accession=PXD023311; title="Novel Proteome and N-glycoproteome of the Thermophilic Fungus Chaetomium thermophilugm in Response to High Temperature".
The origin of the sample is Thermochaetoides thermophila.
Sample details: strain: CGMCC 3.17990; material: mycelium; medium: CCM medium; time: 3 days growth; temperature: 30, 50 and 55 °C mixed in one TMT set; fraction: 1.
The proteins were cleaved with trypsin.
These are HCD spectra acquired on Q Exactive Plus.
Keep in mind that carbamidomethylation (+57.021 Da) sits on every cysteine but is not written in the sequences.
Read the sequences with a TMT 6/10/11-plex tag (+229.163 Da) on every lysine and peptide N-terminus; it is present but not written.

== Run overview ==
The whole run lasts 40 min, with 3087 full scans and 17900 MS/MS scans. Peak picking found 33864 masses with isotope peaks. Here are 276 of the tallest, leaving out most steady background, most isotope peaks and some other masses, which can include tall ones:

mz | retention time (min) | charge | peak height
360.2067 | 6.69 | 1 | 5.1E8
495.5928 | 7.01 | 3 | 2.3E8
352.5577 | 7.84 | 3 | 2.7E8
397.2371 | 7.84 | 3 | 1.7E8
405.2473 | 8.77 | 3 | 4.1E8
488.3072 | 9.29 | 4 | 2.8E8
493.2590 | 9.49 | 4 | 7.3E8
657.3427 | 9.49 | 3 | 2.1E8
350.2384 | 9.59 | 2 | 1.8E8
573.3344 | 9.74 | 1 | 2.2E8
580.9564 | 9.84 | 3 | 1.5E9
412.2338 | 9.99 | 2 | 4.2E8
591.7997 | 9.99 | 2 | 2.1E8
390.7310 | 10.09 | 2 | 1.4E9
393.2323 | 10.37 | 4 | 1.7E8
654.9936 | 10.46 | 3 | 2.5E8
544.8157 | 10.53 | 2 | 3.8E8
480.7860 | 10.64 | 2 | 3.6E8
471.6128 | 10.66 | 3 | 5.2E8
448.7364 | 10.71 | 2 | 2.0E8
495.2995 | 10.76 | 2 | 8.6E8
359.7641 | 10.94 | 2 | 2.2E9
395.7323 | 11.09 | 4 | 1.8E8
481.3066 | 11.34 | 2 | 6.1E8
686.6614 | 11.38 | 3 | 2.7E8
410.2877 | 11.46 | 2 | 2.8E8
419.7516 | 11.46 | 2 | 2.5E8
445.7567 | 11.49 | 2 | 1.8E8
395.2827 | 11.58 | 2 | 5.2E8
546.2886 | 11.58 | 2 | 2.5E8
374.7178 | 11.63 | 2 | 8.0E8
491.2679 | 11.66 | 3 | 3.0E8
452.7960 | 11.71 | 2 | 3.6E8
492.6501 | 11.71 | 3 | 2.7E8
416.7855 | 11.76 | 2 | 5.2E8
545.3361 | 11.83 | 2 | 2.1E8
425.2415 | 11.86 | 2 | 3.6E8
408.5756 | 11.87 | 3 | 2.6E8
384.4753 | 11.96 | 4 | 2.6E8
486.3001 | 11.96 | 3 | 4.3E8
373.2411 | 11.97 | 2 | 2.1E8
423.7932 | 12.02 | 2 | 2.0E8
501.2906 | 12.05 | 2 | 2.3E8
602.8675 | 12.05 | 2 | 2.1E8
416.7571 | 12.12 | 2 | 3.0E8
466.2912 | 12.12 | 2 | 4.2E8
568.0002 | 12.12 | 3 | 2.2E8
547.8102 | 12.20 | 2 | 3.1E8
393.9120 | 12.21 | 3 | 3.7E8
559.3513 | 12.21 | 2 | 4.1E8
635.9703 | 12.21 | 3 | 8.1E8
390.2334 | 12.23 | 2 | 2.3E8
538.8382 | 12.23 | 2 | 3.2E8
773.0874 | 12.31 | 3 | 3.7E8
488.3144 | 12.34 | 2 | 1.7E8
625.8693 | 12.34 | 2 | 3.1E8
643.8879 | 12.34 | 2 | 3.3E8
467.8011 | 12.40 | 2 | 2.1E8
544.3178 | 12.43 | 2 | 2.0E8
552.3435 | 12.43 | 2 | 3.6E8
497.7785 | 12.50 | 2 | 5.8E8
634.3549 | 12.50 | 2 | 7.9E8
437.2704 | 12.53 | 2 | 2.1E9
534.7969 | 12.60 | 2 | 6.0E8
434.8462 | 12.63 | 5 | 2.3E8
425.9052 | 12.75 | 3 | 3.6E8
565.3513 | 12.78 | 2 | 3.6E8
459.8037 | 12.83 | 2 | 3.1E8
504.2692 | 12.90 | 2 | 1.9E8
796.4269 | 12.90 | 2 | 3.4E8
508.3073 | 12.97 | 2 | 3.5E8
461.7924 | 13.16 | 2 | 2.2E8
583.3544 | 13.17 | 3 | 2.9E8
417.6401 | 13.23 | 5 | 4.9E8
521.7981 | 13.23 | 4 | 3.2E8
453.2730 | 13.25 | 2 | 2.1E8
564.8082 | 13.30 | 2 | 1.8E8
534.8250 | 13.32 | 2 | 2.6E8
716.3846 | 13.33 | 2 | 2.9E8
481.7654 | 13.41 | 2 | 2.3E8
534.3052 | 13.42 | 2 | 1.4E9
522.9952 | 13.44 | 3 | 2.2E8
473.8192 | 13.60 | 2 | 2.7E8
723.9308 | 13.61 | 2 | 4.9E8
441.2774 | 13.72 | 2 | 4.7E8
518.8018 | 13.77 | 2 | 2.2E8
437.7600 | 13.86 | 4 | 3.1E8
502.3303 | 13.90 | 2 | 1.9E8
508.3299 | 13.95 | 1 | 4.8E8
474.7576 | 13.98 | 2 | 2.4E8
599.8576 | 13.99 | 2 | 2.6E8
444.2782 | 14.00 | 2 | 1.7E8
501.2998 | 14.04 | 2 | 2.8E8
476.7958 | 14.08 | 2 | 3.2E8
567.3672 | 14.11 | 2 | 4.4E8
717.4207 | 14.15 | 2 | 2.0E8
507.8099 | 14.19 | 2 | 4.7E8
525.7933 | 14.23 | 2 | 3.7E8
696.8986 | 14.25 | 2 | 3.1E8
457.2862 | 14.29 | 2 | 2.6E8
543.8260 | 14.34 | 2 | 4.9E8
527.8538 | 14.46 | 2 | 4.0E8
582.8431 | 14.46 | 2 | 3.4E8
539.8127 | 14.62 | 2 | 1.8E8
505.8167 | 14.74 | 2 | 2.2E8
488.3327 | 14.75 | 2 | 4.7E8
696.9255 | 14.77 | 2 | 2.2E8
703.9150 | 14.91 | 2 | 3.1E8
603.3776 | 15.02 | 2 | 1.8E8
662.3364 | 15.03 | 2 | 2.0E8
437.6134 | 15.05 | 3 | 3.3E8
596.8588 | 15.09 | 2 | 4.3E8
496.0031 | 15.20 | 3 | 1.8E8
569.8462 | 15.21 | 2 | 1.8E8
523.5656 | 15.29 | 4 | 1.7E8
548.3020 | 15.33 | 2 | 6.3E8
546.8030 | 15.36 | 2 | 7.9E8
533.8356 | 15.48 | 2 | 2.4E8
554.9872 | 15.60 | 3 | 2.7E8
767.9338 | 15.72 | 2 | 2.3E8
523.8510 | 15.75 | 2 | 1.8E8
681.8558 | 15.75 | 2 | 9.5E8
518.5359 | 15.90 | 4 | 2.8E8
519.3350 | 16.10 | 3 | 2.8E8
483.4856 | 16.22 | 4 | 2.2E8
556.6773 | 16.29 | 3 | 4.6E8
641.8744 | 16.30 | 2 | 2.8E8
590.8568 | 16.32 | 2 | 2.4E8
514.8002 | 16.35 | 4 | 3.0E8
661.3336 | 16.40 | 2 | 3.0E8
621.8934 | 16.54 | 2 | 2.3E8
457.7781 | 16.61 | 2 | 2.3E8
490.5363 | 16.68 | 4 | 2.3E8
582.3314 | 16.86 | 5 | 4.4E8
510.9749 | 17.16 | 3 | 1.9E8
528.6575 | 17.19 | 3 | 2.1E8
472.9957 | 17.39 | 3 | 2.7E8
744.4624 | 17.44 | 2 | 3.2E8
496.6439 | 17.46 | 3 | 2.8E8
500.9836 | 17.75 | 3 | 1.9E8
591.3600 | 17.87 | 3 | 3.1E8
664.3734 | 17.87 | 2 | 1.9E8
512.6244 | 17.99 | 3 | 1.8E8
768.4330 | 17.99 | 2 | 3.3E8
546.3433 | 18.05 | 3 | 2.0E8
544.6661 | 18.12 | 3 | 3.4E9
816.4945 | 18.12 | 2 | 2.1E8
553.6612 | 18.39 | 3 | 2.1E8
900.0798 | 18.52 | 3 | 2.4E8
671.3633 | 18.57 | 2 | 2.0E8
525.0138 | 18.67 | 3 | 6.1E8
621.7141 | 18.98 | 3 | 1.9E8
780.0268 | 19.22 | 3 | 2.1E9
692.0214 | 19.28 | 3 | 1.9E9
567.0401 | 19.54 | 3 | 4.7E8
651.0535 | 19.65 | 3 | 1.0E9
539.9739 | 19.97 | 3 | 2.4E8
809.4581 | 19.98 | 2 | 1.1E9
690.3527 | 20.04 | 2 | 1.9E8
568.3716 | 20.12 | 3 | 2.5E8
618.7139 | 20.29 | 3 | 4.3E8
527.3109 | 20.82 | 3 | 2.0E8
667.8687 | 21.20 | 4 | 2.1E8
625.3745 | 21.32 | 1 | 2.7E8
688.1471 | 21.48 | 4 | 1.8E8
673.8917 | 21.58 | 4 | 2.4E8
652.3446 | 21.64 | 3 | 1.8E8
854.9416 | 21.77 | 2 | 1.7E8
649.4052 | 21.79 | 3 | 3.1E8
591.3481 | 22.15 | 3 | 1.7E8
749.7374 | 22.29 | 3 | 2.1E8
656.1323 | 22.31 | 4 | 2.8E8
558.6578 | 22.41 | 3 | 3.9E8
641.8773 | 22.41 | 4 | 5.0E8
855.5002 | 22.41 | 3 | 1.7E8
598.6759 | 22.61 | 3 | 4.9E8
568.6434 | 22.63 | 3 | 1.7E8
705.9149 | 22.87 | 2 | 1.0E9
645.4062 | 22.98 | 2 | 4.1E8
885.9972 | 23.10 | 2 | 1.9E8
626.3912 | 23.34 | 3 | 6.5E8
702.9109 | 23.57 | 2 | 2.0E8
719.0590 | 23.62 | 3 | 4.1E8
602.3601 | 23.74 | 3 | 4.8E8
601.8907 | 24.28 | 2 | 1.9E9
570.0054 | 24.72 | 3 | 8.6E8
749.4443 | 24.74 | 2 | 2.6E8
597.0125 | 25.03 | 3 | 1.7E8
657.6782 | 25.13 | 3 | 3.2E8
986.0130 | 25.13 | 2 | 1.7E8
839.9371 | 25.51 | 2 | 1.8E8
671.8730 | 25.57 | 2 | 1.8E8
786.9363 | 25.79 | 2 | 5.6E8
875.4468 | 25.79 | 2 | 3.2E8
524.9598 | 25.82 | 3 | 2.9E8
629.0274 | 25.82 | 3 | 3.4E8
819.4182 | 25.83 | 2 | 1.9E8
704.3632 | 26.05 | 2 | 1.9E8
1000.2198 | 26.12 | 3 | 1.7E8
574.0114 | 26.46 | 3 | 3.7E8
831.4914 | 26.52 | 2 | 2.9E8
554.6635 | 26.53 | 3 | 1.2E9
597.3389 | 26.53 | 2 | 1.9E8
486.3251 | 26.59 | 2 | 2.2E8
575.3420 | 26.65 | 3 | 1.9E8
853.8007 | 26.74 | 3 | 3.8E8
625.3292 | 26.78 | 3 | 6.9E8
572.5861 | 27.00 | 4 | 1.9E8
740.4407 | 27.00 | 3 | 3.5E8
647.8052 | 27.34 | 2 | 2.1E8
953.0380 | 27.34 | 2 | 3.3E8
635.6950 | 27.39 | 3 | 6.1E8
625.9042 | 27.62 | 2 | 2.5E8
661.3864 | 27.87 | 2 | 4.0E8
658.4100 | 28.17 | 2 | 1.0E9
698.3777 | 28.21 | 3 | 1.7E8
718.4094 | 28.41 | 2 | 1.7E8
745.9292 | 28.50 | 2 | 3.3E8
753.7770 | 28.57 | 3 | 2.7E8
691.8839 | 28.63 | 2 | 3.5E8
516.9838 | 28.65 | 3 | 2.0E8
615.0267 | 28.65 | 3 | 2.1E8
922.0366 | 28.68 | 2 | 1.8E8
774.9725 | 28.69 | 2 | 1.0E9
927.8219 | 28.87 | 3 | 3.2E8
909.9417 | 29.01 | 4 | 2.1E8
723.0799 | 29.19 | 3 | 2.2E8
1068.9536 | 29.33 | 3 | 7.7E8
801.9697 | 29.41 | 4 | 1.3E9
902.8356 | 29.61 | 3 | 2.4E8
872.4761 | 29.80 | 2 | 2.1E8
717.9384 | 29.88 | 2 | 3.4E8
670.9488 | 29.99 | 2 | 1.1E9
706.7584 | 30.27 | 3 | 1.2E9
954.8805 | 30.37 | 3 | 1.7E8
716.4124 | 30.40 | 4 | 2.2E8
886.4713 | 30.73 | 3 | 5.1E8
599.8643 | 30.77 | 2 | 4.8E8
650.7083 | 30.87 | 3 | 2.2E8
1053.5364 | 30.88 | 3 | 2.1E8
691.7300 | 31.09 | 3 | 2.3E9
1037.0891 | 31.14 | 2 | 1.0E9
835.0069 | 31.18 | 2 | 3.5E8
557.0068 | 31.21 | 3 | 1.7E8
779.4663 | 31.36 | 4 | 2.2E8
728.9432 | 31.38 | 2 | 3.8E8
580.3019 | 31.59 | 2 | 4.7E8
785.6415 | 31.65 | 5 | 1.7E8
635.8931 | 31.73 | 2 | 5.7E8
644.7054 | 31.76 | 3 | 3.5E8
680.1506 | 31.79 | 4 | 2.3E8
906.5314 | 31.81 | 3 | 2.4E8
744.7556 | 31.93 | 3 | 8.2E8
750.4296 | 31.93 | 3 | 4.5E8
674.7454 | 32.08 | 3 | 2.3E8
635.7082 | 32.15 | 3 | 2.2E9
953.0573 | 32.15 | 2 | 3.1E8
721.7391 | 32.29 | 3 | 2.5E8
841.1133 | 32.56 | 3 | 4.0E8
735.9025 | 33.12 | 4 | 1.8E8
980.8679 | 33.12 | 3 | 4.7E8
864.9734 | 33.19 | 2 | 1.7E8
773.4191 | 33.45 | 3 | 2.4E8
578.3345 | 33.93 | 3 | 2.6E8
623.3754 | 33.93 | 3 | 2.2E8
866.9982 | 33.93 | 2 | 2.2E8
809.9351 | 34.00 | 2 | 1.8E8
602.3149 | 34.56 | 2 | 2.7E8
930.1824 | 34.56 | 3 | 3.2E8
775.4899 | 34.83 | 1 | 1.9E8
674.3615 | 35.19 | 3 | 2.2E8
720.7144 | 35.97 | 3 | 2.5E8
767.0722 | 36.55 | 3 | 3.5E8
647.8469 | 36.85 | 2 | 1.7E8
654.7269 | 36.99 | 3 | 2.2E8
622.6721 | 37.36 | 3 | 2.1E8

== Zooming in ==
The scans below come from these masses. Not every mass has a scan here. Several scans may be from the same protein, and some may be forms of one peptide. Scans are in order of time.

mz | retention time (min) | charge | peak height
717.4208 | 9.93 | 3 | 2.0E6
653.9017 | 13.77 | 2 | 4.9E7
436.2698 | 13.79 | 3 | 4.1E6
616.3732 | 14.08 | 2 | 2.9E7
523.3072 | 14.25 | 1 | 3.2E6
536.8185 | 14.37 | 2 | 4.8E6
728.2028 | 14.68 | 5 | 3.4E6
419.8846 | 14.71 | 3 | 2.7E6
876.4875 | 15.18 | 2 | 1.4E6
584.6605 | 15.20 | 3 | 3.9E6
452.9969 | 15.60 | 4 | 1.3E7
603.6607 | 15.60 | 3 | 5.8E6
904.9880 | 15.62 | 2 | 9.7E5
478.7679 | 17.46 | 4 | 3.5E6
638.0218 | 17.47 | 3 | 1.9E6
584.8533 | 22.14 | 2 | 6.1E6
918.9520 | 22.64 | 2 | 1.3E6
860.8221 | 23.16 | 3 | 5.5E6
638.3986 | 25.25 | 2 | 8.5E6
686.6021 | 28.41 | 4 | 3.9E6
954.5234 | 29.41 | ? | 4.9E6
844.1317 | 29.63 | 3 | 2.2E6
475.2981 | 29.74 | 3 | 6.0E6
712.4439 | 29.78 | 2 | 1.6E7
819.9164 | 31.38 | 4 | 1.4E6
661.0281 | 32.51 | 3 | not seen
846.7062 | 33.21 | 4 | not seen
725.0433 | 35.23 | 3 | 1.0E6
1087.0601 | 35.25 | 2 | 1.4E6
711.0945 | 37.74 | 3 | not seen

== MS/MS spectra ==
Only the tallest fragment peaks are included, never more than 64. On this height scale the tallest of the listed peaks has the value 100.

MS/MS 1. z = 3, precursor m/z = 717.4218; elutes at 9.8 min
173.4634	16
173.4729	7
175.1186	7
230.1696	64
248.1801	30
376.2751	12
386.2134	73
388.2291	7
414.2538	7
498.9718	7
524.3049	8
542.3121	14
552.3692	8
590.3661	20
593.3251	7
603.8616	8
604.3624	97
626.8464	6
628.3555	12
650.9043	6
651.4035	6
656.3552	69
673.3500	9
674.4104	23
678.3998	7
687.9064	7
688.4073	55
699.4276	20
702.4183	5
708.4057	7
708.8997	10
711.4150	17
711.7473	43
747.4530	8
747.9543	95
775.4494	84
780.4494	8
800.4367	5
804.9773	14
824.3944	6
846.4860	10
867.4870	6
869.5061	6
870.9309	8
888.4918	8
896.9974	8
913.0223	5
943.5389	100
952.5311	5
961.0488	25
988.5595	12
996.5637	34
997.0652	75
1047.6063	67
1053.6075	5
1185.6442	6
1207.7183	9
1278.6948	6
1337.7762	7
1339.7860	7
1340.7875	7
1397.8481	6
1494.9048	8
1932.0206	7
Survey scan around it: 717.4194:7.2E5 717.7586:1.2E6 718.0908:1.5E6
Sequence: PSQNPPKPAPSSQK [99%]
Protein: Putative signal recognition particle protein (CTHT_0006870, G0RYJ0, Chaetomium thermophilum)
Peak annotations:
  230.1696 cleaved tag
  376.2751 y1
  388.2291 y5²⁺
  414.2538 b2
  524.3049 b3-H2O
  542.3121 b3
  552.3692 internal PPK
  604.3624 b7²⁺
  650.9043 y8²⁺
  651.4035 y8²⁺+i
  656.3552 b4
  678.3998 y4
  688.4073 b9²⁺
  699.4276 y9²⁺
  711.4150 p-H2O³⁺
  711.7473 p-NH3³⁺
  747.9543 y10²⁺
  775.4494 y5
  780.4494 b11²⁺
  804.9773 y11²⁺
  846.4860 y6
  943.5389 y7
  1207.7183 b7
  1397.8481 y9
  1494.9048 y10

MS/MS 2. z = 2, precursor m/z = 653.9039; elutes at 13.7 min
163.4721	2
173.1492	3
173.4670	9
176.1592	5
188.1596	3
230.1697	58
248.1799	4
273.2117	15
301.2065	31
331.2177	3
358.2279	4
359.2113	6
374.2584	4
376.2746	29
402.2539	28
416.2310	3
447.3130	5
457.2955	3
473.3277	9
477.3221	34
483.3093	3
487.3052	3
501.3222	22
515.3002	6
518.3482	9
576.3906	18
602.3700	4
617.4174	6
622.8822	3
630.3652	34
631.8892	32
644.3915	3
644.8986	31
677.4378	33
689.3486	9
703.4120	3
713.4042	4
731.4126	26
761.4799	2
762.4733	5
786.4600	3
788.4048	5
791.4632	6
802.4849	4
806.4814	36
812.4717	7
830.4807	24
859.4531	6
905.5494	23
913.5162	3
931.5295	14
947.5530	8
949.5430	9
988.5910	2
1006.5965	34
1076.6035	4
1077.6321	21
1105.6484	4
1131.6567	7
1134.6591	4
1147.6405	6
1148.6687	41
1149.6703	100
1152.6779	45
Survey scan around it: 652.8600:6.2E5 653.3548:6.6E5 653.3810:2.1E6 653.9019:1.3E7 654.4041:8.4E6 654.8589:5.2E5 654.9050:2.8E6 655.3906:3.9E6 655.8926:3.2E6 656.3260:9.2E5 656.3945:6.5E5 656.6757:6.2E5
Sequence: ATVETVTK [99%]
Protein: Ubiquitin-like domain-containing protein (CTHT_0006060, G0RYB1, Chaetomium thermophilum)
Peak annotations:
  230.1697 cleaved tag
  273.2117 a1
  301.2065 b1
  374.2584 a2
  376.2746 y1
  402.2539 b2
  473.3277 a3
  477.3221 y2
  483.3093 b3-H2O
  501.3222 b3
  576.3906 y3
  602.3700 a4
  630.3652 b4
  644.8986 p-H2O²⁺
  677.4378 y4
  713.4042 b5-H2O
  731.4126 b5
  802.4849 a6
  806.4814 y5
  812.4717 b6-H2O
  830.4807 b6
  905.5494 y6
  913.5162 b7-H2O
  931.5295 b7
  988.5910 y7-H2O
  1006.5965 y7

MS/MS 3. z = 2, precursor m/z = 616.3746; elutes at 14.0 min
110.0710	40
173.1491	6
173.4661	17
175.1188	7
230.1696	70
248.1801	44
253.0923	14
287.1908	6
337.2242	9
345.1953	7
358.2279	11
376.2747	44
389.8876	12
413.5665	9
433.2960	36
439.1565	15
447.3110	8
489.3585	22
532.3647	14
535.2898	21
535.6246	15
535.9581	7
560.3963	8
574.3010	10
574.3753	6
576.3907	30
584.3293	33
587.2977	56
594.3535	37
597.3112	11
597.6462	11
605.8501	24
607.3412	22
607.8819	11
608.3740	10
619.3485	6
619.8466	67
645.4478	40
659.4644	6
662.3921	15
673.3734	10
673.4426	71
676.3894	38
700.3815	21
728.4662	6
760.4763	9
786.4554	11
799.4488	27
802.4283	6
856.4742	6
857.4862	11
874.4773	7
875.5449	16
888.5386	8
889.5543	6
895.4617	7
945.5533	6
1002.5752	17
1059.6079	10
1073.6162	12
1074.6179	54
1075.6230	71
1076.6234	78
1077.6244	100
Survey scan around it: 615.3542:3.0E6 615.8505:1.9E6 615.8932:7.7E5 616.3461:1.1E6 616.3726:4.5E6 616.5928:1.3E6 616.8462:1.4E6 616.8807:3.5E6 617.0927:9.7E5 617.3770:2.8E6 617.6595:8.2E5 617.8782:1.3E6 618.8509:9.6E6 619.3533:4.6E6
Sequence: GGQDLVGK [99%]
Protein: L-asparaginase-like protein (CTHT_0041660, G0SAB3, Chaetomium thermophilum)
Peak annotations:
  230.1696 cleaved tag
  287.1908 b1
  376.2747 y1
  433.2960 y2
  532.3647 y3
  587.2977 b4
  645.4478 y4
  700.3815 b5
  760.4763 y5
  799.4488 b6
  856.4742 b7
  888.5386 y6
  945.5533 y7

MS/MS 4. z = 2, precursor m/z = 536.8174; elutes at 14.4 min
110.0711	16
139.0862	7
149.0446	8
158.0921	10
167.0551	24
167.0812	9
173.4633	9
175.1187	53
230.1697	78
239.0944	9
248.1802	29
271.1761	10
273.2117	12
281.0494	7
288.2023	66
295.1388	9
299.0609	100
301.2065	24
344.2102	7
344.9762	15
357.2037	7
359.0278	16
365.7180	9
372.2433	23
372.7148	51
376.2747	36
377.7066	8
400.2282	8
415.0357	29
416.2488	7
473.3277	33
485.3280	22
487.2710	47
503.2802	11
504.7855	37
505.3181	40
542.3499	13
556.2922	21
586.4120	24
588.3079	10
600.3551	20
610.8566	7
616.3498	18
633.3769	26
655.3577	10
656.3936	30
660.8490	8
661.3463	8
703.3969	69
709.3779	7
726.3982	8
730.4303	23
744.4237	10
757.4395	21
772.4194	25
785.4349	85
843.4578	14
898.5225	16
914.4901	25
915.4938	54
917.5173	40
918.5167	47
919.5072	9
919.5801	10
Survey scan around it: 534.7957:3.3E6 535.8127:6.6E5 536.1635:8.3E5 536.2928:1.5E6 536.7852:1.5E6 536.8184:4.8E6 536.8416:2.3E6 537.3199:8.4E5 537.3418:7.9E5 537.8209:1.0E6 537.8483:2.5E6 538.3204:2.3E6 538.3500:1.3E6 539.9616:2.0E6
Sequence: AAIGNELR [99%]
Protein: Putative spindle pole body component alp6 protein (CTHT_0063320, G0SED1, Chaetomium thermophilum)
Peak annotations:
  158.0921 y1-NH3
  175.1187 y1
  230.1697 cleaved tag
  271.1761 y2-NH3
  273.2117 a1
  288.2023 y2
  301.2065 b1
  372.2433 b2
  485.3280 b3
  542.3499 b4
  588.3079 y5
  656.3936 b5
  757.4395 a6
  785.4349 b6
  898.5225 b7

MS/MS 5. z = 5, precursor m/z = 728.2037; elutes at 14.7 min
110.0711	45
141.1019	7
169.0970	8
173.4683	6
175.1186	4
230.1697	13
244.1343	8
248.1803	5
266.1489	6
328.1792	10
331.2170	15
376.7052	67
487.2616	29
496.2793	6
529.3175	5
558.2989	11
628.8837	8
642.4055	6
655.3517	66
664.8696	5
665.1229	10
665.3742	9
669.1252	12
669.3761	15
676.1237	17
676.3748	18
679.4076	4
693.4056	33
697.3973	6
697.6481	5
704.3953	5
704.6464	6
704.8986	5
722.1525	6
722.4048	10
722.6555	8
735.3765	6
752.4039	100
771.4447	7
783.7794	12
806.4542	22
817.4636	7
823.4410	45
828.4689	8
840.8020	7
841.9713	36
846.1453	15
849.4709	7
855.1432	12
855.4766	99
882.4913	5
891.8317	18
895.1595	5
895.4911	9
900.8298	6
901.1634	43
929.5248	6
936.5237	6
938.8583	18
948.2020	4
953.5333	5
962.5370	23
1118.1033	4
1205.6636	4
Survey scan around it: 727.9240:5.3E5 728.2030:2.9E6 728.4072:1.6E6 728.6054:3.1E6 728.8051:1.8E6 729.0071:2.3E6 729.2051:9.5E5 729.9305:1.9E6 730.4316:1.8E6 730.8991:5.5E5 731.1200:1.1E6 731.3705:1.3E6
Sequence: TPTLEQKEPEAPPKDTNHLAPPAPASGR [99%]
Protein: Meiotically up-regulated protein Msb1/Mug8 domain-containing protein (CTHT_0057410, G0SCJ0, Chaetomium thermophilum)
Peak annotations:
  110.0711 imm H
  141.1019 internal AP-CO
  169.0970 internal AP
  175.1186 y1
  230.1697 cleaved tag
  244.1343 y5²⁺
  266.1489 internal APP
  328.1792 y7²⁺
  331.2170 b1
  376.7052 y8²⁺
  487.2616 y5
  529.3175 b3
  558.2989 y6
  628.8837 b7²⁺
  642.4055 b4
  655.3517 y7
  693.4056 b8²⁺
  735.3765 y8-NH3
  752.4039 y8
  771.4447 b5
  783.7794 b15³⁺
  806.4542 b10²⁺
  817.4636 b16³⁺
  823.4410 y9
  841.9713 b11²⁺
  855.4766 b17³⁺
  882.4913 internal PPKDTN
  901.1634 b18³⁺
  936.5237 y10
  938.8583 b19³⁺
  962.5370 b20³⁺

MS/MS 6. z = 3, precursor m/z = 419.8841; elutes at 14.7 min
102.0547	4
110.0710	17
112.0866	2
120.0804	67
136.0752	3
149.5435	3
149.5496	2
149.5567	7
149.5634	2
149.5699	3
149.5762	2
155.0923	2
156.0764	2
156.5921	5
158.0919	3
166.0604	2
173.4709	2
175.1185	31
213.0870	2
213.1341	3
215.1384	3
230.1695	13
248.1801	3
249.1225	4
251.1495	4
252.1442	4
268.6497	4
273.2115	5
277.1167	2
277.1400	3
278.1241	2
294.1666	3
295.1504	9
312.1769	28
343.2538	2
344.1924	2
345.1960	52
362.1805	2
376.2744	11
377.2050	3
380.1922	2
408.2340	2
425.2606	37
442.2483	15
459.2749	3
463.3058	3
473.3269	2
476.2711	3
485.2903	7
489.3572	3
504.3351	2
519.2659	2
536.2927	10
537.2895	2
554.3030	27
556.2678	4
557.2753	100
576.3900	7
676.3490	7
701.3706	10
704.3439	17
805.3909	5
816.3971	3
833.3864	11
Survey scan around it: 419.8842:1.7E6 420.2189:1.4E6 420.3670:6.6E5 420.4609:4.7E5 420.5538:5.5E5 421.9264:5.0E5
Sequence: DPDFEIHR [99%]
Protein: Putative clathrin binding protein (CTHT_0060800, G0SF49, Chaetomium thermophilum)
Peak annotations:
  102.0547 imm E
  110.0710 imm H
  112.0866 imm R-NH3
  120.0804 imm F
  156.5921 y2²⁺
  158.0919 y1-NH3
  175.1185 y1
  213.0870 internal PD
  213.1341 y3²⁺
  230.1695 cleaved tag
  249.1225 internal FE-CO
  251.1495 internal IH
  268.6497 y4-H2O²⁺
  277.1167 internal FE
  294.1666 y2-H2O
  295.1504 y2-NH3
  312.1769 y2
  345.1960 b1
  362.1805 internal EIH-H2O
  380.1922 internal EIH
  408.2340 y3-NH3
  425.2606 y3
  442.2483 b2
  536.2927 y4-H2O
  554.3030 y4
  557.2753 b3
  676.3490 a4
  701.3706 y5
  704.3439 b4
  805.3909 a5
  816.3971 y6
  833.3864 b5

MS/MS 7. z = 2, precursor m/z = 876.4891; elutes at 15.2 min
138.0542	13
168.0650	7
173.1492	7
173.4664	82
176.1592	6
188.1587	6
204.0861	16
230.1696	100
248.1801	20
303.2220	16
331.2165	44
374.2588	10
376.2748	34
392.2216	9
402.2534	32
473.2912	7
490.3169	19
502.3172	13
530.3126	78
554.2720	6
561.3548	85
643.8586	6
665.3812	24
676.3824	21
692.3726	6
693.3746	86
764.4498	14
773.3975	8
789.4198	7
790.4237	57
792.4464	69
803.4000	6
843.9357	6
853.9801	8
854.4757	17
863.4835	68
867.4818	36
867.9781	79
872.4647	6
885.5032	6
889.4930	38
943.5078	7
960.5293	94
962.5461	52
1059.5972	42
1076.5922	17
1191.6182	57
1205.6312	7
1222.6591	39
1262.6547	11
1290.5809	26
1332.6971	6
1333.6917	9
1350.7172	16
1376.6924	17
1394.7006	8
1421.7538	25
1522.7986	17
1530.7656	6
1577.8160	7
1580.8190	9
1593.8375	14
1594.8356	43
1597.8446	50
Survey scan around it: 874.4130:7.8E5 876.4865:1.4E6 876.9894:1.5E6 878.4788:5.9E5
Sequence: TAQYVAVNDANK [99%]
Protein: Carbohydrate kinase PfkB domain-containing protein (CTHT_0054230, G0SBN7, Chaetomium thermophilum)
Peak annotations:
  230.1696 cleaved tag
  303.2220 a1
  331.2165 b1
  374.2588 a2
  376.2748 y1
  402.2534 b2
  473.2912 y2-NH3
  490.3169 y2
  502.3172 a3
  530.3126 b3
  561.3548 y3
  665.3812 a4
  676.3824 y4
  693.3746 b4
  764.4498 a5
  773.3975 y5-NH3
  790.4237 y5
  792.4464 b5
  863.4835 b6
  867.4818 p-H2O²⁺
  867.9781 p-NH3²⁺
  872.4647 y6-NH3
  889.4930 y6
  943.5078 y7-NH3
  960.5293 y7
  962.5461 b7
  1059.5972 y8
  1076.5922 b8
  1191.6182 b9
  1205.6312 y9-NH3
  1222.6591 y9
  1262.6547 b10
  1332.6971 y10-H2O
  1333.6917 y10-NH3
  1350.7172 y10
  1376.6924 b11
  1421.7538 y11

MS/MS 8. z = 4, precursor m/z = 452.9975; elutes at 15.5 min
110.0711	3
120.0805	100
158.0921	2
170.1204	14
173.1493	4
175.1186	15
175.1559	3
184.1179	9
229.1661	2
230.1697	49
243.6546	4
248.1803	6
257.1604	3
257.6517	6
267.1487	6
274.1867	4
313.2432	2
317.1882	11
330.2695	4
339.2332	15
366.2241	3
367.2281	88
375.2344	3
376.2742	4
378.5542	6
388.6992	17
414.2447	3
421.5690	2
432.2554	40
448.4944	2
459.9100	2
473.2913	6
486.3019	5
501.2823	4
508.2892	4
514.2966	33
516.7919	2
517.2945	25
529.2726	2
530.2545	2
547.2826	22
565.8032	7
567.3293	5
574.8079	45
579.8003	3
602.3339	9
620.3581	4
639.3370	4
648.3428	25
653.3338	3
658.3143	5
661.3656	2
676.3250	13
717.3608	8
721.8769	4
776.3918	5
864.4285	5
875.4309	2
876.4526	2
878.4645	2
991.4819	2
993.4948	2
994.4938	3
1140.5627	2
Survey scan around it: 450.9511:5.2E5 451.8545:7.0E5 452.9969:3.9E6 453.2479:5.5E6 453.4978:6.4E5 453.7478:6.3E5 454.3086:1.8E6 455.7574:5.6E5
Sequence: HFFDKEN[+0.9840]GTVR [99%]
Protein: Meiotically up-regulated protein Msb1/Mug8 domain-containing protein (CTHT_0057410, G0SCJ0, Chaetomium thermophilum)
Peak annotations:
  110.0711 imm H
  120.0805 imm F
  158.0921 y1-NH3
  175.1186 y1
  184.1179 b1²⁺
  230.1697 cleaved tag
  257.1604 y2-NH3
  257.6517 b2²⁺
  274.1867 y2
  339.2332 a1
  367.2281 b1
  375.2344 y3
  378.5542 b5³⁺
  388.6992 b4²⁺
  414.2447 y4-H2O
  421.5690 b6³⁺
  432.2554 y4
  448.4944 p-H2O⁴⁺
  459.9100 b7³⁺
  473.2913 internal DK
  486.3019 a2
  508.2892 y7-H2O²⁺
  514.2966 b2
  517.2945 y7²⁺
  529.2726 y5-H2O
  530.2545 y5-NH3
  547.2826 y5
  565.8032 y8-H2O²⁺
  567.3293 b5²⁺
  574.8079 y8²⁺
  602.3339 internal DKE
  620.3581 internal FDK
  639.3370 y9-H2O²⁺
  648.3428 y9²⁺
  658.3143 y6-H2O
  661.3656 b3
  676.3250 y6
  717.3608 internal DKEN[+0.9840]
  721.8769 y10²⁺
  776.3918 b4

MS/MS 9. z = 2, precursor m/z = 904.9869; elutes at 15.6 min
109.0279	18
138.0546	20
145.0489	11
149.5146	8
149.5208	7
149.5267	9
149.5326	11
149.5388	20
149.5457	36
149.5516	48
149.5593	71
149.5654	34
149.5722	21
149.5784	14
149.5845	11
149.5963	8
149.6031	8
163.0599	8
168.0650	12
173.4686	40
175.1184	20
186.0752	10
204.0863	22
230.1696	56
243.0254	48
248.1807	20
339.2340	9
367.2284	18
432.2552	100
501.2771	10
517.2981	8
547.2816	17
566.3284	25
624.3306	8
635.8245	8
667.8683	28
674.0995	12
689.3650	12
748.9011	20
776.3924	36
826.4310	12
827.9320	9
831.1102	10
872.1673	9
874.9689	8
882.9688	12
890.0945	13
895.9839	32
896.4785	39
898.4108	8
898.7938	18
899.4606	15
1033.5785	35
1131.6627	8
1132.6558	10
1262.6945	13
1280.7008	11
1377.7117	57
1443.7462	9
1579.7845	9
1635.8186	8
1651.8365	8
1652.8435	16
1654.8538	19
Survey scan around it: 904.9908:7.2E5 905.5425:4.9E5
The same neutral mass as scan 8, at another charge and at about the same time. Recurring here: scan 8's b1, b4, y1, y4, y5 and y7²⁺.
Sequence: HFFDKEN[+0.9840]GTVR [98%]
Protein: Meiotically up-regulated protein Msb1/Mug8 domain-containing protein (CTHT_0057410, G0SCJ0, Chaetomium thermophilum)
Peak annotations:
  175.1184 y1
  230.1696 cleaved tag
  339.2340 a1
  367.2284 b1
  432.2552 y4
  517.2981 y7²⁺
  547.2816 y5
  689.3650 b7²⁺
  776.3924 b4
  895.9839 p-H2O²⁺
  896.4785 p-NH3²⁺
  1033.5785 y7
  1262.6945 b6
  1377.7117 b7

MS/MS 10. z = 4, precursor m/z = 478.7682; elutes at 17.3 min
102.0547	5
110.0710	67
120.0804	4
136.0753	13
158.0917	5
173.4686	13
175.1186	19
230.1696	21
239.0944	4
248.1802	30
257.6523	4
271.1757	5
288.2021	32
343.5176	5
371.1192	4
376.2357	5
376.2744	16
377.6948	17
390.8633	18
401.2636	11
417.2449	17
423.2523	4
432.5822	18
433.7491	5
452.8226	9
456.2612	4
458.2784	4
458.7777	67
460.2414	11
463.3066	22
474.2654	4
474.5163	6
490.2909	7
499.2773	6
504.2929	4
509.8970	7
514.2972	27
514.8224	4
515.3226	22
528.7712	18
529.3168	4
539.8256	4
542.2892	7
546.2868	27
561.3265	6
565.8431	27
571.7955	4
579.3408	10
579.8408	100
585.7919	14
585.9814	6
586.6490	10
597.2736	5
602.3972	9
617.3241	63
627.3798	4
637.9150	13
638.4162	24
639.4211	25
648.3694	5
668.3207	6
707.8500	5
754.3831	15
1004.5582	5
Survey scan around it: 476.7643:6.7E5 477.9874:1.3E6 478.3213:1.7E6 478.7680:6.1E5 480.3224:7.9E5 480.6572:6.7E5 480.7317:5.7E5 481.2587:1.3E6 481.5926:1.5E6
Sequence: VKDDLEHAEEIR [99%]
Protein: NAD-independent histone deacetylase-like protein (CTHT_0024130, G0S5A6, Chaetomium thermophilum)
Peak annotations:
  102.0547 imm E
  110.0710 imm H
  158.0917 y1-NH3
  175.1186 y1
  230.1696 cleaved tag
  271.1757 y2-NH3
  288.2021 y2
  377.6948 y6²⁺
  401.2636 b3²⁺
  417.2449 y3
  432.5822 b7³⁺
  456.2612 b8³⁺
  458.7777 b4²⁺
  474.2654 p-H2O⁴⁺
  474.5163 p-NH3⁴⁺
  499.2773 b9³⁺
  515.3226 b5²⁺
  542.2892 b10³⁺
  546.2868 y4
  579.8408 b6²⁺
  617.3241 y5
  648.3694 b7²⁺
  754.3831 y6

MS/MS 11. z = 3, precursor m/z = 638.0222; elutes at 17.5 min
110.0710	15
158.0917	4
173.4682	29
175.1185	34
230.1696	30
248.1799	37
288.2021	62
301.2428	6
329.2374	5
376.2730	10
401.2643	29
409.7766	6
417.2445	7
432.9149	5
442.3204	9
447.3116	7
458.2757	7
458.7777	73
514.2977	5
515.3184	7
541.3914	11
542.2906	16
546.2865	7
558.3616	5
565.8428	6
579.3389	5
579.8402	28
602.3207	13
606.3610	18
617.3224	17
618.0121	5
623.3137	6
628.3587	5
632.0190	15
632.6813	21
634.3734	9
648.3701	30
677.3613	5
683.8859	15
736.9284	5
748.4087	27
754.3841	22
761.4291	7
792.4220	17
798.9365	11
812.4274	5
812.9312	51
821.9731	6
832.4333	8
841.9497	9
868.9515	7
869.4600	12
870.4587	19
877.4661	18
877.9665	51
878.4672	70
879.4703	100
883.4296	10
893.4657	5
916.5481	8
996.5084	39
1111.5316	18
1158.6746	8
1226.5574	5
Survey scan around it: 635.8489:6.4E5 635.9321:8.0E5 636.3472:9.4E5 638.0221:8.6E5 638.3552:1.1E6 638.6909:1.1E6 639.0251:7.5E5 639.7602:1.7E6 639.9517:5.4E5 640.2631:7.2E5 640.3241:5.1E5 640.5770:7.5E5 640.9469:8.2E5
The same neutral mass as scan 10, at another charge and at about the same time. Shared peaks include that scan's b6²⁺, b7²⁺, y1, y2, y3, y4, y5 and y6.
Sequence: VKDDLEHAEEIR [99%]
Protein: NAD-independent histone deacetylase-like protein (CTHT_0024130, G0S5A6, Chaetomium thermophilum)
Peak annotations:
  110.0710 imm H
  158.0917 y1-NH3
  175.1185 y1
  230.1696 cleaved tag
  288.2021 y2
  301.2428 a1
  329.2374 b1
  401.2643 b3²⁺
  417.2445 y3
  458.7777 b4²⁺
  515.3184 b5²⁺
  546.2865 y4
  579.8402 b6²⁺
  617.3224 y5
  632.0190 p-H2O³⁺
  648.3701 b7²⁺
  683.8859 b8²⁺
  748.4087 b9²⁺
  754.3841 y6
  812.9312 b10²⁺
  883.4296 y7
  916.5481 b4
  996.5084 y8
  1111.5316 y9
  1158.6746 b6
  1226.5574 y10

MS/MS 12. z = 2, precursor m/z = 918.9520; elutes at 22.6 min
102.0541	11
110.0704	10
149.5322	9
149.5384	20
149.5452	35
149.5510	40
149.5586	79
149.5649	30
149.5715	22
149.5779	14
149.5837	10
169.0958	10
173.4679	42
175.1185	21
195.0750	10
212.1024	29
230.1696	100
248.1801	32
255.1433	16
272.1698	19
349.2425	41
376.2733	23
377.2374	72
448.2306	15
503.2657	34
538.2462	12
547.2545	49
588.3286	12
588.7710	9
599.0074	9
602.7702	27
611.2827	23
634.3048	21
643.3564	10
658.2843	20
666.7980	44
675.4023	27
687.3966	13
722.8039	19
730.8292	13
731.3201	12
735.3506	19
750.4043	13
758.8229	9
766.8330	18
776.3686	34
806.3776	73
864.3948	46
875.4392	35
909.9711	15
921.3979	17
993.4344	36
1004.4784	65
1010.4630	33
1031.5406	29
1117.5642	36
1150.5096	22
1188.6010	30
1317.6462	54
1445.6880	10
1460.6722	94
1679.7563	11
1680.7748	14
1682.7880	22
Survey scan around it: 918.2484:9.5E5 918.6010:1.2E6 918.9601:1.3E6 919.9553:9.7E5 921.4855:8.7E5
Sequence: FPNVTQDGSFENPR [99%]
Protein: non-specific serine/threonine protein kinase (CTHT_0044110, G0S907, Chaetomium thermophilum)
Peak annotations:
  102.0541 imm E
  175.1185 y1
  230.1696 cleaved tag
  255.1433 y2-NH3
  272.1698 y2
  349.2425 a1
  377.2374 b1
  588.3286 b3
  687.3966 b4
  730.8292 y13²⁺
  806.3776 y7
  921.3979 y8
  1031.5406 b7
  1150.5096 y10
  1460.6722 y13

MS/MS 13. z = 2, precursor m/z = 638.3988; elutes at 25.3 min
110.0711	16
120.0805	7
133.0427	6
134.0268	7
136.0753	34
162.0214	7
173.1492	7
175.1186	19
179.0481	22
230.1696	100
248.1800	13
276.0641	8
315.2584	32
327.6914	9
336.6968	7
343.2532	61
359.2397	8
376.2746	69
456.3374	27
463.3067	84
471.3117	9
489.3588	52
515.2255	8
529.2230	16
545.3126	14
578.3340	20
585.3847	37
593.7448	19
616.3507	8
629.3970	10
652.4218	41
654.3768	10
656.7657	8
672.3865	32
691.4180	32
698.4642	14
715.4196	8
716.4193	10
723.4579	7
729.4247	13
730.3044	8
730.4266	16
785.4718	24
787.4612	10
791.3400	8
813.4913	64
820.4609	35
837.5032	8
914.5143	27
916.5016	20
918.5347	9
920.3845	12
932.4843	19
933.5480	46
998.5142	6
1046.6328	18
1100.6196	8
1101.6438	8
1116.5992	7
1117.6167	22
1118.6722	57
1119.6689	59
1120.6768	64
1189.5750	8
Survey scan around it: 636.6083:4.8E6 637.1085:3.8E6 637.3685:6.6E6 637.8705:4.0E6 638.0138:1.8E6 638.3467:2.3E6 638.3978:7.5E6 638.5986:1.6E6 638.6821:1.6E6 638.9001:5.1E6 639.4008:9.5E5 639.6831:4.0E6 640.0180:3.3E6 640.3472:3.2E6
Sequence: LLELDSK [99%]
Protein: rRNA methyltransferase 2, mitochondrial (CTHT_0045220, G0S9B4, Chaetomium thermophilum)
Peak annotations:
  230.1696 cleaved tag
  315.2584 a1
  343.2532 b1
  376.2746 y1
  456.3374 b2
  463.3067 y2
  578.3340 y3
  585.3847 b3
  629.3970 p-H2O²⁺
  691.4180 y4
  698.4642 b4
  813.4913 b5
  820.4609 y5
  933.5480 y6

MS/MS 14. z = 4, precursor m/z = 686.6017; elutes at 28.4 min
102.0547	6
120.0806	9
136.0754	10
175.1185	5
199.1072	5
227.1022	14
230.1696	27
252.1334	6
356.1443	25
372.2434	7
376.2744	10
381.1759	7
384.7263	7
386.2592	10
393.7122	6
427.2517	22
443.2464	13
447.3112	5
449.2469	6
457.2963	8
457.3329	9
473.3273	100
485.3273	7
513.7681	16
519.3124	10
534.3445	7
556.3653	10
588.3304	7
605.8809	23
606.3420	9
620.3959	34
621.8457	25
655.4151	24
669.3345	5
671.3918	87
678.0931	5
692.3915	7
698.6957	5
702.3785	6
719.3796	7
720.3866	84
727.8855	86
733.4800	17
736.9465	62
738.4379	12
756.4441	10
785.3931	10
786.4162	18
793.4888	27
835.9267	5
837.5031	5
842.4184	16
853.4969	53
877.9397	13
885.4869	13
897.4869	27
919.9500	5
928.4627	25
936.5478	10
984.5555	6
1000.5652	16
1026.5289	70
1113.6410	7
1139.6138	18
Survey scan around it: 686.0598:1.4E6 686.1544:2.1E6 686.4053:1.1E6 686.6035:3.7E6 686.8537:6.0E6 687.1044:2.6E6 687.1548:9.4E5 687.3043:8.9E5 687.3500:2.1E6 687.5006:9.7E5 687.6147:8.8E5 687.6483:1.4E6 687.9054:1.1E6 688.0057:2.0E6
Sequence: no confident match

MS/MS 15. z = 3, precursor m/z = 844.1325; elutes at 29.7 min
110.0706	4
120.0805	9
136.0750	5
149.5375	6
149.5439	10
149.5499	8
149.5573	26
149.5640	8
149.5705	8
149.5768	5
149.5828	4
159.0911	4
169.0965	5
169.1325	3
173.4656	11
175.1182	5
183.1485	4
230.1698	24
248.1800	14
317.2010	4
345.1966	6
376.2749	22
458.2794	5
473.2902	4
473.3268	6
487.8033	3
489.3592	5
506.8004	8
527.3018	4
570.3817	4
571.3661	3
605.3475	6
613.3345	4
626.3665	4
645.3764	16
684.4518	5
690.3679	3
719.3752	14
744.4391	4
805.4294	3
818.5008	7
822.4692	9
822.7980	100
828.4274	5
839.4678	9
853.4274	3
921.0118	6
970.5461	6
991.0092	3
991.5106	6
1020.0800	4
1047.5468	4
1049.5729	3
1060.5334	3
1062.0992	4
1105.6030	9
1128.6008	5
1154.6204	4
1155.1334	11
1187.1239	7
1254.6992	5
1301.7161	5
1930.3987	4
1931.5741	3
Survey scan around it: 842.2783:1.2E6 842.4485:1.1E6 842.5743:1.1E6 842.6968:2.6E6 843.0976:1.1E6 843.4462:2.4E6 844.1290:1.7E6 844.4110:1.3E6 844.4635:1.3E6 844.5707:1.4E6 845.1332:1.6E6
Sequence: DM[+15.9949]VVYGFGLSLERPTMIK [99%]
Protein: Phenylalanine--tRNA ligase alpha subunit (CTHT_0027130, G0S6W7, Chaetomium thermophilum)
Peak annotations:
  120.0805 imm F
  136.0750 imm Y
  230.1698 cleaved tag
  317.2010 a1
  345.1966 b1
  376.2749 y1
  487.8033 y6²⁺
  489.3592 y2
  527.3018 b3-CH4SO
  626.3665 b4-CH4SO
  690.3679 b4
  818.5008 y5
  822.7980 p-CH4SO³⁺
  853.4274 b5
  921.0118 y14²⁺
  970.5461 y15²⁺
  1020.0800 y16²⁺

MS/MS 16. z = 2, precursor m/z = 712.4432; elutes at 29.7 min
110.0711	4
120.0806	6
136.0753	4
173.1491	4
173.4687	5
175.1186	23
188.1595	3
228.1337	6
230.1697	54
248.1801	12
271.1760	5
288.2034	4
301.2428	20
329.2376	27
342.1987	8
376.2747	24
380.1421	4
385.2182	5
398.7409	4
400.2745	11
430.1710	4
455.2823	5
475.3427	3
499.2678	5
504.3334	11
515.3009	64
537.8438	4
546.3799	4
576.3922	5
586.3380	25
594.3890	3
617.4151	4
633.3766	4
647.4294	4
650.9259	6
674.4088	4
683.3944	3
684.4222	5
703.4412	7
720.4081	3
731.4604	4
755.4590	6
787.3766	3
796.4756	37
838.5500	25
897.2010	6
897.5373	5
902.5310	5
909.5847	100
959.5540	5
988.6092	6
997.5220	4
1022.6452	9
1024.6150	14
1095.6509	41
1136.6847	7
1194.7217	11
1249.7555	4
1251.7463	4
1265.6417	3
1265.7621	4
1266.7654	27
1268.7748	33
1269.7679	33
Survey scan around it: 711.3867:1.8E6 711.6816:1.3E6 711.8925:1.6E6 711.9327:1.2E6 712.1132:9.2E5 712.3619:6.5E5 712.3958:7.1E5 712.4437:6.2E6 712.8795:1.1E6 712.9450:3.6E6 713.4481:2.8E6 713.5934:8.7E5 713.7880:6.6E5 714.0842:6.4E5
Sequence: VADAPLILNLR [99%]
Protein: Nucleoporin NUP120 (NUP120, G0S0E7, Chaetomium thermophilum)
Peak annotations:
  175.1186 y1
  228.1337 internal LN
  230.1697 cleaved tag
  271.1760 y2-NH3
  288.2034 y2
  301.2428 a1
  329.2376 b1
  385.2182 y3-NH3
  400.2745 b2
  515.3009 b3
  586.3380 b4
  683.3944 b5
  703.4412 p-H2O²⁺
  796.4756 b6
  838.5500 y7
  909.5847 y8
  1022.6452 b8
  1024.6150 y9
  1095.6509 y10
  1136.6847 b9

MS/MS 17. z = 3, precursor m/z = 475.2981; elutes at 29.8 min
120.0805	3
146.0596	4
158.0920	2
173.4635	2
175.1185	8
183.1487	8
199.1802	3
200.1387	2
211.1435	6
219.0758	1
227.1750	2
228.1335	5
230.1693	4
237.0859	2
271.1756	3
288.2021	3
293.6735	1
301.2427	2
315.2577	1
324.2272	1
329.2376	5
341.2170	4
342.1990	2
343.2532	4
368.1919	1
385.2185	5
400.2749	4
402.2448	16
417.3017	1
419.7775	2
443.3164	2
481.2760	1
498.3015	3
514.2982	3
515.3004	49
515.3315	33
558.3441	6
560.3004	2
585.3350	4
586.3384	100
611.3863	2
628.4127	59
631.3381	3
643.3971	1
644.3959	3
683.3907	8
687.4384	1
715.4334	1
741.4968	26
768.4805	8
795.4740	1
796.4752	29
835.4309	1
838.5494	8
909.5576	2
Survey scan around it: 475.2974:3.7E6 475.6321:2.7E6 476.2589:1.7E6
Same neutral mass as scan 16, in a different charge state and at about the same time. Recurring here: scan 16's b2, b3, b4, b5, b6, y1, y2 and y7.
Sequence: VADAPLILNLR [99%]
Protein: Nucleoporin NUP120 (NUP120, G0S0E7, Chaetomium thermophilum)
Peak annotations:
  158.0920 y1-NH3
  175.1185 y1
  183.1487 internal PL-CO
  199.1802 internal LI-CO
  200.1387 internal LN-CO
  211.1435 internal PL
  227.1750 internal LI
  228.1335 internal LN
  230.1693 cleaved tag
  271.1756 y2-NH3
  288.2021 y2
  301.2427 a1
  324.2272 internal PLI
  329.2376 b1
  341.2170 internal ILN
  385.2185 y3-NH3
  400.2749 b2
  402.2448 y3
  419.7775 y7²⁺
  498.3015 y4-NH3
  515.3004 b3
  515.3315 y4
  558.3441 a4
  586.3384 b4
  611.3863 y5-NH3
  628.4127 y5
  683.3907 b5
  741.4968 y6
  768.4805 a6
  796.4752 b6
  838.5494 y7
  909.5576 b7

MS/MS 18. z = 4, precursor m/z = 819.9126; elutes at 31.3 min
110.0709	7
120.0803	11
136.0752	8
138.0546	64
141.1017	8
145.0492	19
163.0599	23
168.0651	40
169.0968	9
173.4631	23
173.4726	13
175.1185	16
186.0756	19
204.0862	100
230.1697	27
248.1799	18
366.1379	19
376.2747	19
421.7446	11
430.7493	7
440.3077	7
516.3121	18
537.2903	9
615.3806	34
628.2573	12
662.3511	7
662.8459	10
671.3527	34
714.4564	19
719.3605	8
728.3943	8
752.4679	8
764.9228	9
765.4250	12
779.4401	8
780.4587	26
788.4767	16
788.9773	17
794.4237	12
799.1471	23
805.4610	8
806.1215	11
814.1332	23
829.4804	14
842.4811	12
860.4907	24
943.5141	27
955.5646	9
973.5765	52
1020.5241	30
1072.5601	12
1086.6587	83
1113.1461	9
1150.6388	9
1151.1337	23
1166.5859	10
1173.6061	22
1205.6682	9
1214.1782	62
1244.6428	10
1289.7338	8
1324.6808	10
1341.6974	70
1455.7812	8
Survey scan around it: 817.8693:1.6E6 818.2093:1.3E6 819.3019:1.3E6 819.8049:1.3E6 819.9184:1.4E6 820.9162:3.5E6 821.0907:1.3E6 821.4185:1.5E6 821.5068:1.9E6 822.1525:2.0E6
Sequence: no confident match

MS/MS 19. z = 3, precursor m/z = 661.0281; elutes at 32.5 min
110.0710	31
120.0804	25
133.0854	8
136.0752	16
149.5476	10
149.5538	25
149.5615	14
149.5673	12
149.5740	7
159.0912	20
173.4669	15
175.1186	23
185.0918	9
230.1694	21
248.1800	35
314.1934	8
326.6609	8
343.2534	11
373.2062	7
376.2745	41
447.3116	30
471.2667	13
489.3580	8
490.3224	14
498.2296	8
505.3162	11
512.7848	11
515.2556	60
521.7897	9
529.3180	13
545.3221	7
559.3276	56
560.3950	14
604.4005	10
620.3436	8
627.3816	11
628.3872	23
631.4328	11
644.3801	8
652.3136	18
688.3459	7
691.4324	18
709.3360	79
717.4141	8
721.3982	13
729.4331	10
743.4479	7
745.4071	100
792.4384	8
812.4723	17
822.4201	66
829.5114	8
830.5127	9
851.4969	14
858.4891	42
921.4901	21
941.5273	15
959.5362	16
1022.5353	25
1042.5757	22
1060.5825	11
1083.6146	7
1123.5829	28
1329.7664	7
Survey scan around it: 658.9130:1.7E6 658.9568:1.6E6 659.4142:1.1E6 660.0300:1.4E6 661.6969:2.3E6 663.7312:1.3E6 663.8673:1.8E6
Sequence: TIDWITTVLGHPQDR [99%]
Protein: tRNA-dihydrouridine synthase (CTHT_0054810, G0SBU4, Chaetomium thermophilum)
Peak annotations:
  110.0710 imm H
  159.0912 imm W
  175.1186 y1
  230.1694 cleaved tag
  326.6609 y5²⁺
  498.2296 y4-NH3
  515.2556 y4
  559.3276 b3
  652.3136 y5
  709.3360 y6
  717.4141 a4
  745.4071 b4
  822.4201 y7
  858.4891 b5
  921.4901 y8
  941.5273 b6-H2O
  959.5362 b6
  1022.5353 y9
  1042.5757 b7-H2O
  1060.5825 b7
  1123.5829 y10
  1329.7664 b10

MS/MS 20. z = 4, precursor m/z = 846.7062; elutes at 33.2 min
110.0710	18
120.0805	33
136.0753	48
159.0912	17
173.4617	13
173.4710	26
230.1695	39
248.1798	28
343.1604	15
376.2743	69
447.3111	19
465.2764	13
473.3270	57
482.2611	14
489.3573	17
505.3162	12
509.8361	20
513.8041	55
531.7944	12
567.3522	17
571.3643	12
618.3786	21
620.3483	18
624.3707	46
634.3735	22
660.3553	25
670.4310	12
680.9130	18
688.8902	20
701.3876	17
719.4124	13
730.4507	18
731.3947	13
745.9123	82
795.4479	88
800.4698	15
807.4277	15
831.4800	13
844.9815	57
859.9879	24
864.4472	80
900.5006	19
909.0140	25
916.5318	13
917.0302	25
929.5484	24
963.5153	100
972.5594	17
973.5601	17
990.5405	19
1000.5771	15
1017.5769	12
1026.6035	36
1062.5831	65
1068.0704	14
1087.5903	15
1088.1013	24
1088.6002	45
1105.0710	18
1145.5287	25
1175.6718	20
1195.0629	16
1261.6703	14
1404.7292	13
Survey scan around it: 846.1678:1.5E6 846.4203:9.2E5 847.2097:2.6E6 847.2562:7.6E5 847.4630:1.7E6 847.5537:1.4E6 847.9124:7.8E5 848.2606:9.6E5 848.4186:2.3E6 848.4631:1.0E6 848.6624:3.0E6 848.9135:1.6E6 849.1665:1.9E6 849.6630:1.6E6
Sequence: ELGMFGVVLNDYQVVNEGGDVEGKK [99%]
Protein: Amidohydrolase-related domain-containing protein (CTHT_0064560, G0SEQ2, Chaetomium thermophilum)
Peak annotations:
  120.0805 imm F
  136.0753 imm Y
  230.1695 cleaved tag
  343.1604 internal LND
  376.2743 y1
  509.8361 y5²⁺
  567.3522 y6²⁺
  624.3707 y8²⁺
  660.3553 b4
  688.8902 y9²⁺
  745.9123 y10²⁺
  795.4479 y11²⁺
  807.4277 b5
  844.9815 y12²⁺
  864.4472 b6
  900.5006 y13-NH3²⁺
  909.0140 y13²⁺
  963.5153 b7
  990.5405 y14²⁺
  1062.5831 b8
  1105.0710 y16²⁺
  1175.6718 b9
  1404.7292 b11

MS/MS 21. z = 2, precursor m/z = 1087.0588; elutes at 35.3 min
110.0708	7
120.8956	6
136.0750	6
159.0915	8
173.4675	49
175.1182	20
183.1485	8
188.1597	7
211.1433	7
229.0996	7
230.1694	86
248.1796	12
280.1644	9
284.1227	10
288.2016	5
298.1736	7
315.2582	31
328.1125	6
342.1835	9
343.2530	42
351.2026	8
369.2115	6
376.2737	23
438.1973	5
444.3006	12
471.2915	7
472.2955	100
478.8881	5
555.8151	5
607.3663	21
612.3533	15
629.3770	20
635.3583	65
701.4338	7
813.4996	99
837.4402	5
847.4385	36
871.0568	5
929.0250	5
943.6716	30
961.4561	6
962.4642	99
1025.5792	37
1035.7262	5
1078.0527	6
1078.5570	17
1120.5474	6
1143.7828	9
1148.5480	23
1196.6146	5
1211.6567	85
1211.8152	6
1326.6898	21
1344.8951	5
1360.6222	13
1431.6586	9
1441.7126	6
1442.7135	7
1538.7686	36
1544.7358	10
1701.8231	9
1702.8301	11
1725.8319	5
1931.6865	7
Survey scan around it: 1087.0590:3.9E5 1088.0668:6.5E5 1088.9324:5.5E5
Sequence: IEYPDDWPDALPMLIR [99%]
Protein: Importin N-terminal domain-containing protein (CTHT_0058700, G0SCX4, Chaetomium thermophilum)
Peak annotations:
  136.0750 imm Y
  159.0915 imm W
  175.1182 y1
  183.1485 internal LP-CO
  211.1433 internal LP
  229.0996 internal PM
  230.1694 cleaved tag
  284.1227 internal PDA
  288.2016 y2
  315.2582 a1
  328.1125 internal PDD
  342.1835 internal LPM
  343.2530 b1
  444.3006 a2
  472.2955 b2
  607.3663 a3
  612.3533 y5-NH3
  629.3770 y5
  635.3583 b3
  813.4996 y7
  847.4385 b5
  962.4642 b6
  1025.5792 y9
  1078.0527 p-H2O²⁺
  1078.5570 p-NH3²⁺
  1120.5474 a7
  1148.5480 b7
  1211.6567 y10
  1326.6898 y11
  1360.6222 b9
  1431.6586 b10
  1441.7126 y12
  1442.7135 y12+i
  1538.7686 y13
  1544.7358 b11
  1701.8231 y14
  1702.8301 y14+i

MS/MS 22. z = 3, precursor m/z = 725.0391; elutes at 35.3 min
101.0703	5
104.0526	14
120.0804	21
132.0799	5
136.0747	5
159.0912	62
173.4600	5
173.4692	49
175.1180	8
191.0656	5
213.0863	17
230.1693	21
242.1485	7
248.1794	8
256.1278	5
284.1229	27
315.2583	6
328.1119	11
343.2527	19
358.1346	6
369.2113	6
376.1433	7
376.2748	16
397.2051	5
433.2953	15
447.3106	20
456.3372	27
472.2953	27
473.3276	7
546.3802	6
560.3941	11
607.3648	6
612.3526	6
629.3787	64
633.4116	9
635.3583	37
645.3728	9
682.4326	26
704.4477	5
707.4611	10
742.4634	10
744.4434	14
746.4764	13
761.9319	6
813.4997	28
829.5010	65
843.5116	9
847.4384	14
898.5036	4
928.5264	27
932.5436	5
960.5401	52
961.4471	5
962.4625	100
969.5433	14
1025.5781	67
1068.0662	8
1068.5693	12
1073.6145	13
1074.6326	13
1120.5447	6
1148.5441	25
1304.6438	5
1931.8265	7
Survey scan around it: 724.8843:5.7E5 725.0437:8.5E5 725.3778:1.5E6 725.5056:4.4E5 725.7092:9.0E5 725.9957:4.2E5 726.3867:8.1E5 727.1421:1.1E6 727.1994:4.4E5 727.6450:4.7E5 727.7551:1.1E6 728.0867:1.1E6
Same neutral mass as scan 21, in a different charge state and at about the same time. Shared peaks include scan 21's b3, b5, b6, b7, y1, y5, y7 and y9.
Sequence: IEYPDDWPDALPMLIR [90%]
Protein: Importin N-terminal domain-containing protein (CTHT_0058700, G0SCX4, Chaetomium thermophilum)
Peak annotations:
  104.0526 imm M
  136.0747 imm Y
  159.0912 imm W
  175.1180 y1
  213.0863 internal PD
  230.1693 cleaved tag
  284.1229 internal PDA
  315.2583 a1
  328.1119 internal PDD
  343.2527 b1
  397.2051 internal PDAL
  472.2953 b2
  607.3648 a3
  612.3526 y5-NH3
  629.3787 y5
  635.3583 b3
  742.4634 y6
  813.4997 y7
  847.4384 b5
  928.5264 y8
  962.4625 b6
  1025.5781 y9
  1120.5447 a7
  1148.5441 b7

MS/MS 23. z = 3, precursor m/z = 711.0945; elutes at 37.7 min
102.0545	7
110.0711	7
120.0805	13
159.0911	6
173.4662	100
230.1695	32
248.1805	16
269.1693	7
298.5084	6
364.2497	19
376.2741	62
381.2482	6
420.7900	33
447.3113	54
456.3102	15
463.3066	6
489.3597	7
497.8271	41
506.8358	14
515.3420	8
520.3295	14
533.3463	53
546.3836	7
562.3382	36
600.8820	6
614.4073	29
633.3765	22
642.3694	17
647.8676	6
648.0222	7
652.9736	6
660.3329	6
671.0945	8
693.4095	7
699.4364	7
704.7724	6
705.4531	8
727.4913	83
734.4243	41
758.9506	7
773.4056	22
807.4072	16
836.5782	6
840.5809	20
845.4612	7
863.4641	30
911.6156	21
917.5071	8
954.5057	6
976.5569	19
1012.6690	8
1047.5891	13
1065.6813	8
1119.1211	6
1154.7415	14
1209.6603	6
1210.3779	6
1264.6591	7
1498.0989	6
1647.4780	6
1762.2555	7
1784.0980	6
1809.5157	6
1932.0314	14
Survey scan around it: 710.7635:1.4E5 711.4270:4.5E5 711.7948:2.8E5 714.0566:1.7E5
Sequence: none found

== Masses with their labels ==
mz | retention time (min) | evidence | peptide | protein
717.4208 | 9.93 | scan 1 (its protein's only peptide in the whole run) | PSQNPPKPAPSSQK | Putative signal recognition particle protein (G0RYJ0) (rests on one peptide)
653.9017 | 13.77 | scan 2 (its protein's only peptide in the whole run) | ATVETVTK | Ubiquitin-like domain-containing protein (G0RYB1) (rests on one peptide)
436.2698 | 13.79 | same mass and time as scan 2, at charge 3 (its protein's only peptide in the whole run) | ATVETVTK | Ubiquitin-like domain-containing protein (G0RYB1) (rests on one peptide)
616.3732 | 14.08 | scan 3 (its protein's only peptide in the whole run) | GGQDLVGK | L-asparaginase-like protein (G0SAB3) (rests on one peptide)
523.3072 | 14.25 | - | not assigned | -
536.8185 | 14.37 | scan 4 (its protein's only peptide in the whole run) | AAIGNELR | Putative spindle pole body component alp6 protein (G0SED1) (rests on one peptide)
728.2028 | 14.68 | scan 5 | TPTLEQKEPEAPPKDTNHLAPPAPASGR | Meiotically up-regulated protein Msb1/Mug8 domain-containing protein (G0SCJ0)
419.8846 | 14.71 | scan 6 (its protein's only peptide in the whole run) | DPDFEIHR | Putative clathrin binding protein (G0SF49) (rests on one peptide)
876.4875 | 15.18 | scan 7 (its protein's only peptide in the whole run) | TAQYVAVNDANK | Carbohydrate kinase PfkB domain-containing protein (G0SBN7) (rests on one peptide)
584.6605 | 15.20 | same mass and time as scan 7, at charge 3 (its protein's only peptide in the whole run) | TAQYVAVNDANK | Carbohydrate kinase PfkB domain-containing protein (G0SBN7) (rests on one peptide)
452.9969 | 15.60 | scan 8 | HFFDKEN[+0.9840]GTVR | Meiotically up-regulated protein Msb1/Mug8 domain-containing protein (G0SCJ0)
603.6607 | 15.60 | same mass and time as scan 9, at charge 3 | HFFDKEN[+0.9840]GTVR | Meiotically up-regulated protein Msb1/Mug8 domain-containing protein (G0SCJ0)
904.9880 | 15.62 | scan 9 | HFFDKEN[+0.9840]GTVR | Meiotically up-regulated protein Msb1/Mug8 domain-containing protein (G0SCJ0)
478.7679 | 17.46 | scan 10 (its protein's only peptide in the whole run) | VKDDLEHAEEIR | NAD-independent histone deacetylase-like protein (G0S5A6) (rests on one peptide)
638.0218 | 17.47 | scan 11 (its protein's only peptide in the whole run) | VKDDLEHAEEIR | NAD-independent histone deacetylase-like protein (G0S5A6) (rests on one peptide)
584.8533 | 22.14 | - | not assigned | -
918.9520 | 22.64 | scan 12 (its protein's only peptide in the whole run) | FPNVTQDGSFENPR | non-specific serine/threonine protein kinase (G0S907) (rests on one peptide)
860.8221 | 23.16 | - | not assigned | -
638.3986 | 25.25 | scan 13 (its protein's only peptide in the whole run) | LLELDSK | rRNA methyltransferase 2, mitochondrial (G0S9B4) (rests on one peptide)
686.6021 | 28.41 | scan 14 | not assigned | -
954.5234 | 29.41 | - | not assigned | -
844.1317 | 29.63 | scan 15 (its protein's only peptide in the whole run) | DM[+15.9949]VVYGFGLSLERPTMIK | Phenylalanine--tRNA ligase alpha subunit (G0S6W7) (rests on one peptide)
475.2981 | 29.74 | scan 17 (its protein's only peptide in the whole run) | VADAPLILNLR | NUP120 (rests on one peptide)
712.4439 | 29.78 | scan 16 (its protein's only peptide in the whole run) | VADAPLILNLR | NUP120 (rests on one peptide)
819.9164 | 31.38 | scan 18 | not assigned | -
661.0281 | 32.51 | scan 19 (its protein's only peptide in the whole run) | TIDWITTVLGHPQDR | tRNA-dihydrouridine synthase (G0SBU4) (rests on one peptide)
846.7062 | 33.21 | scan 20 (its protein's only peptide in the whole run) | ELGMFGVVLNDYQVVNEGGDVEGKK | Amidohydrolase-related domain-containing protein (G0SEQ2) (rests on one peptide)
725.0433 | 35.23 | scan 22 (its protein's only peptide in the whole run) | IEYPDDWPDALPMLIR | Importin N-terminal domain-containing protein (G0SCX4) (rests on one peptide)
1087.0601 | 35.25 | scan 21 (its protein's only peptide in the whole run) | IEYPDDWPDALPMLIR | Importin N-terminal domain-containing protein (G0SCX4) (rests on one peptide)
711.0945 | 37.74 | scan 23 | not assigned | -

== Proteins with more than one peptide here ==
- Scans 5, 8 and 9: 2 peptides of Meiotically up-regulated protein Msb1/Mug8 domain-containing protein (CTHT_0057410, G0SCJ0, Chaetomium thermophilum). These scans cover residues 87-97 and 700-727 of its 1063 residues.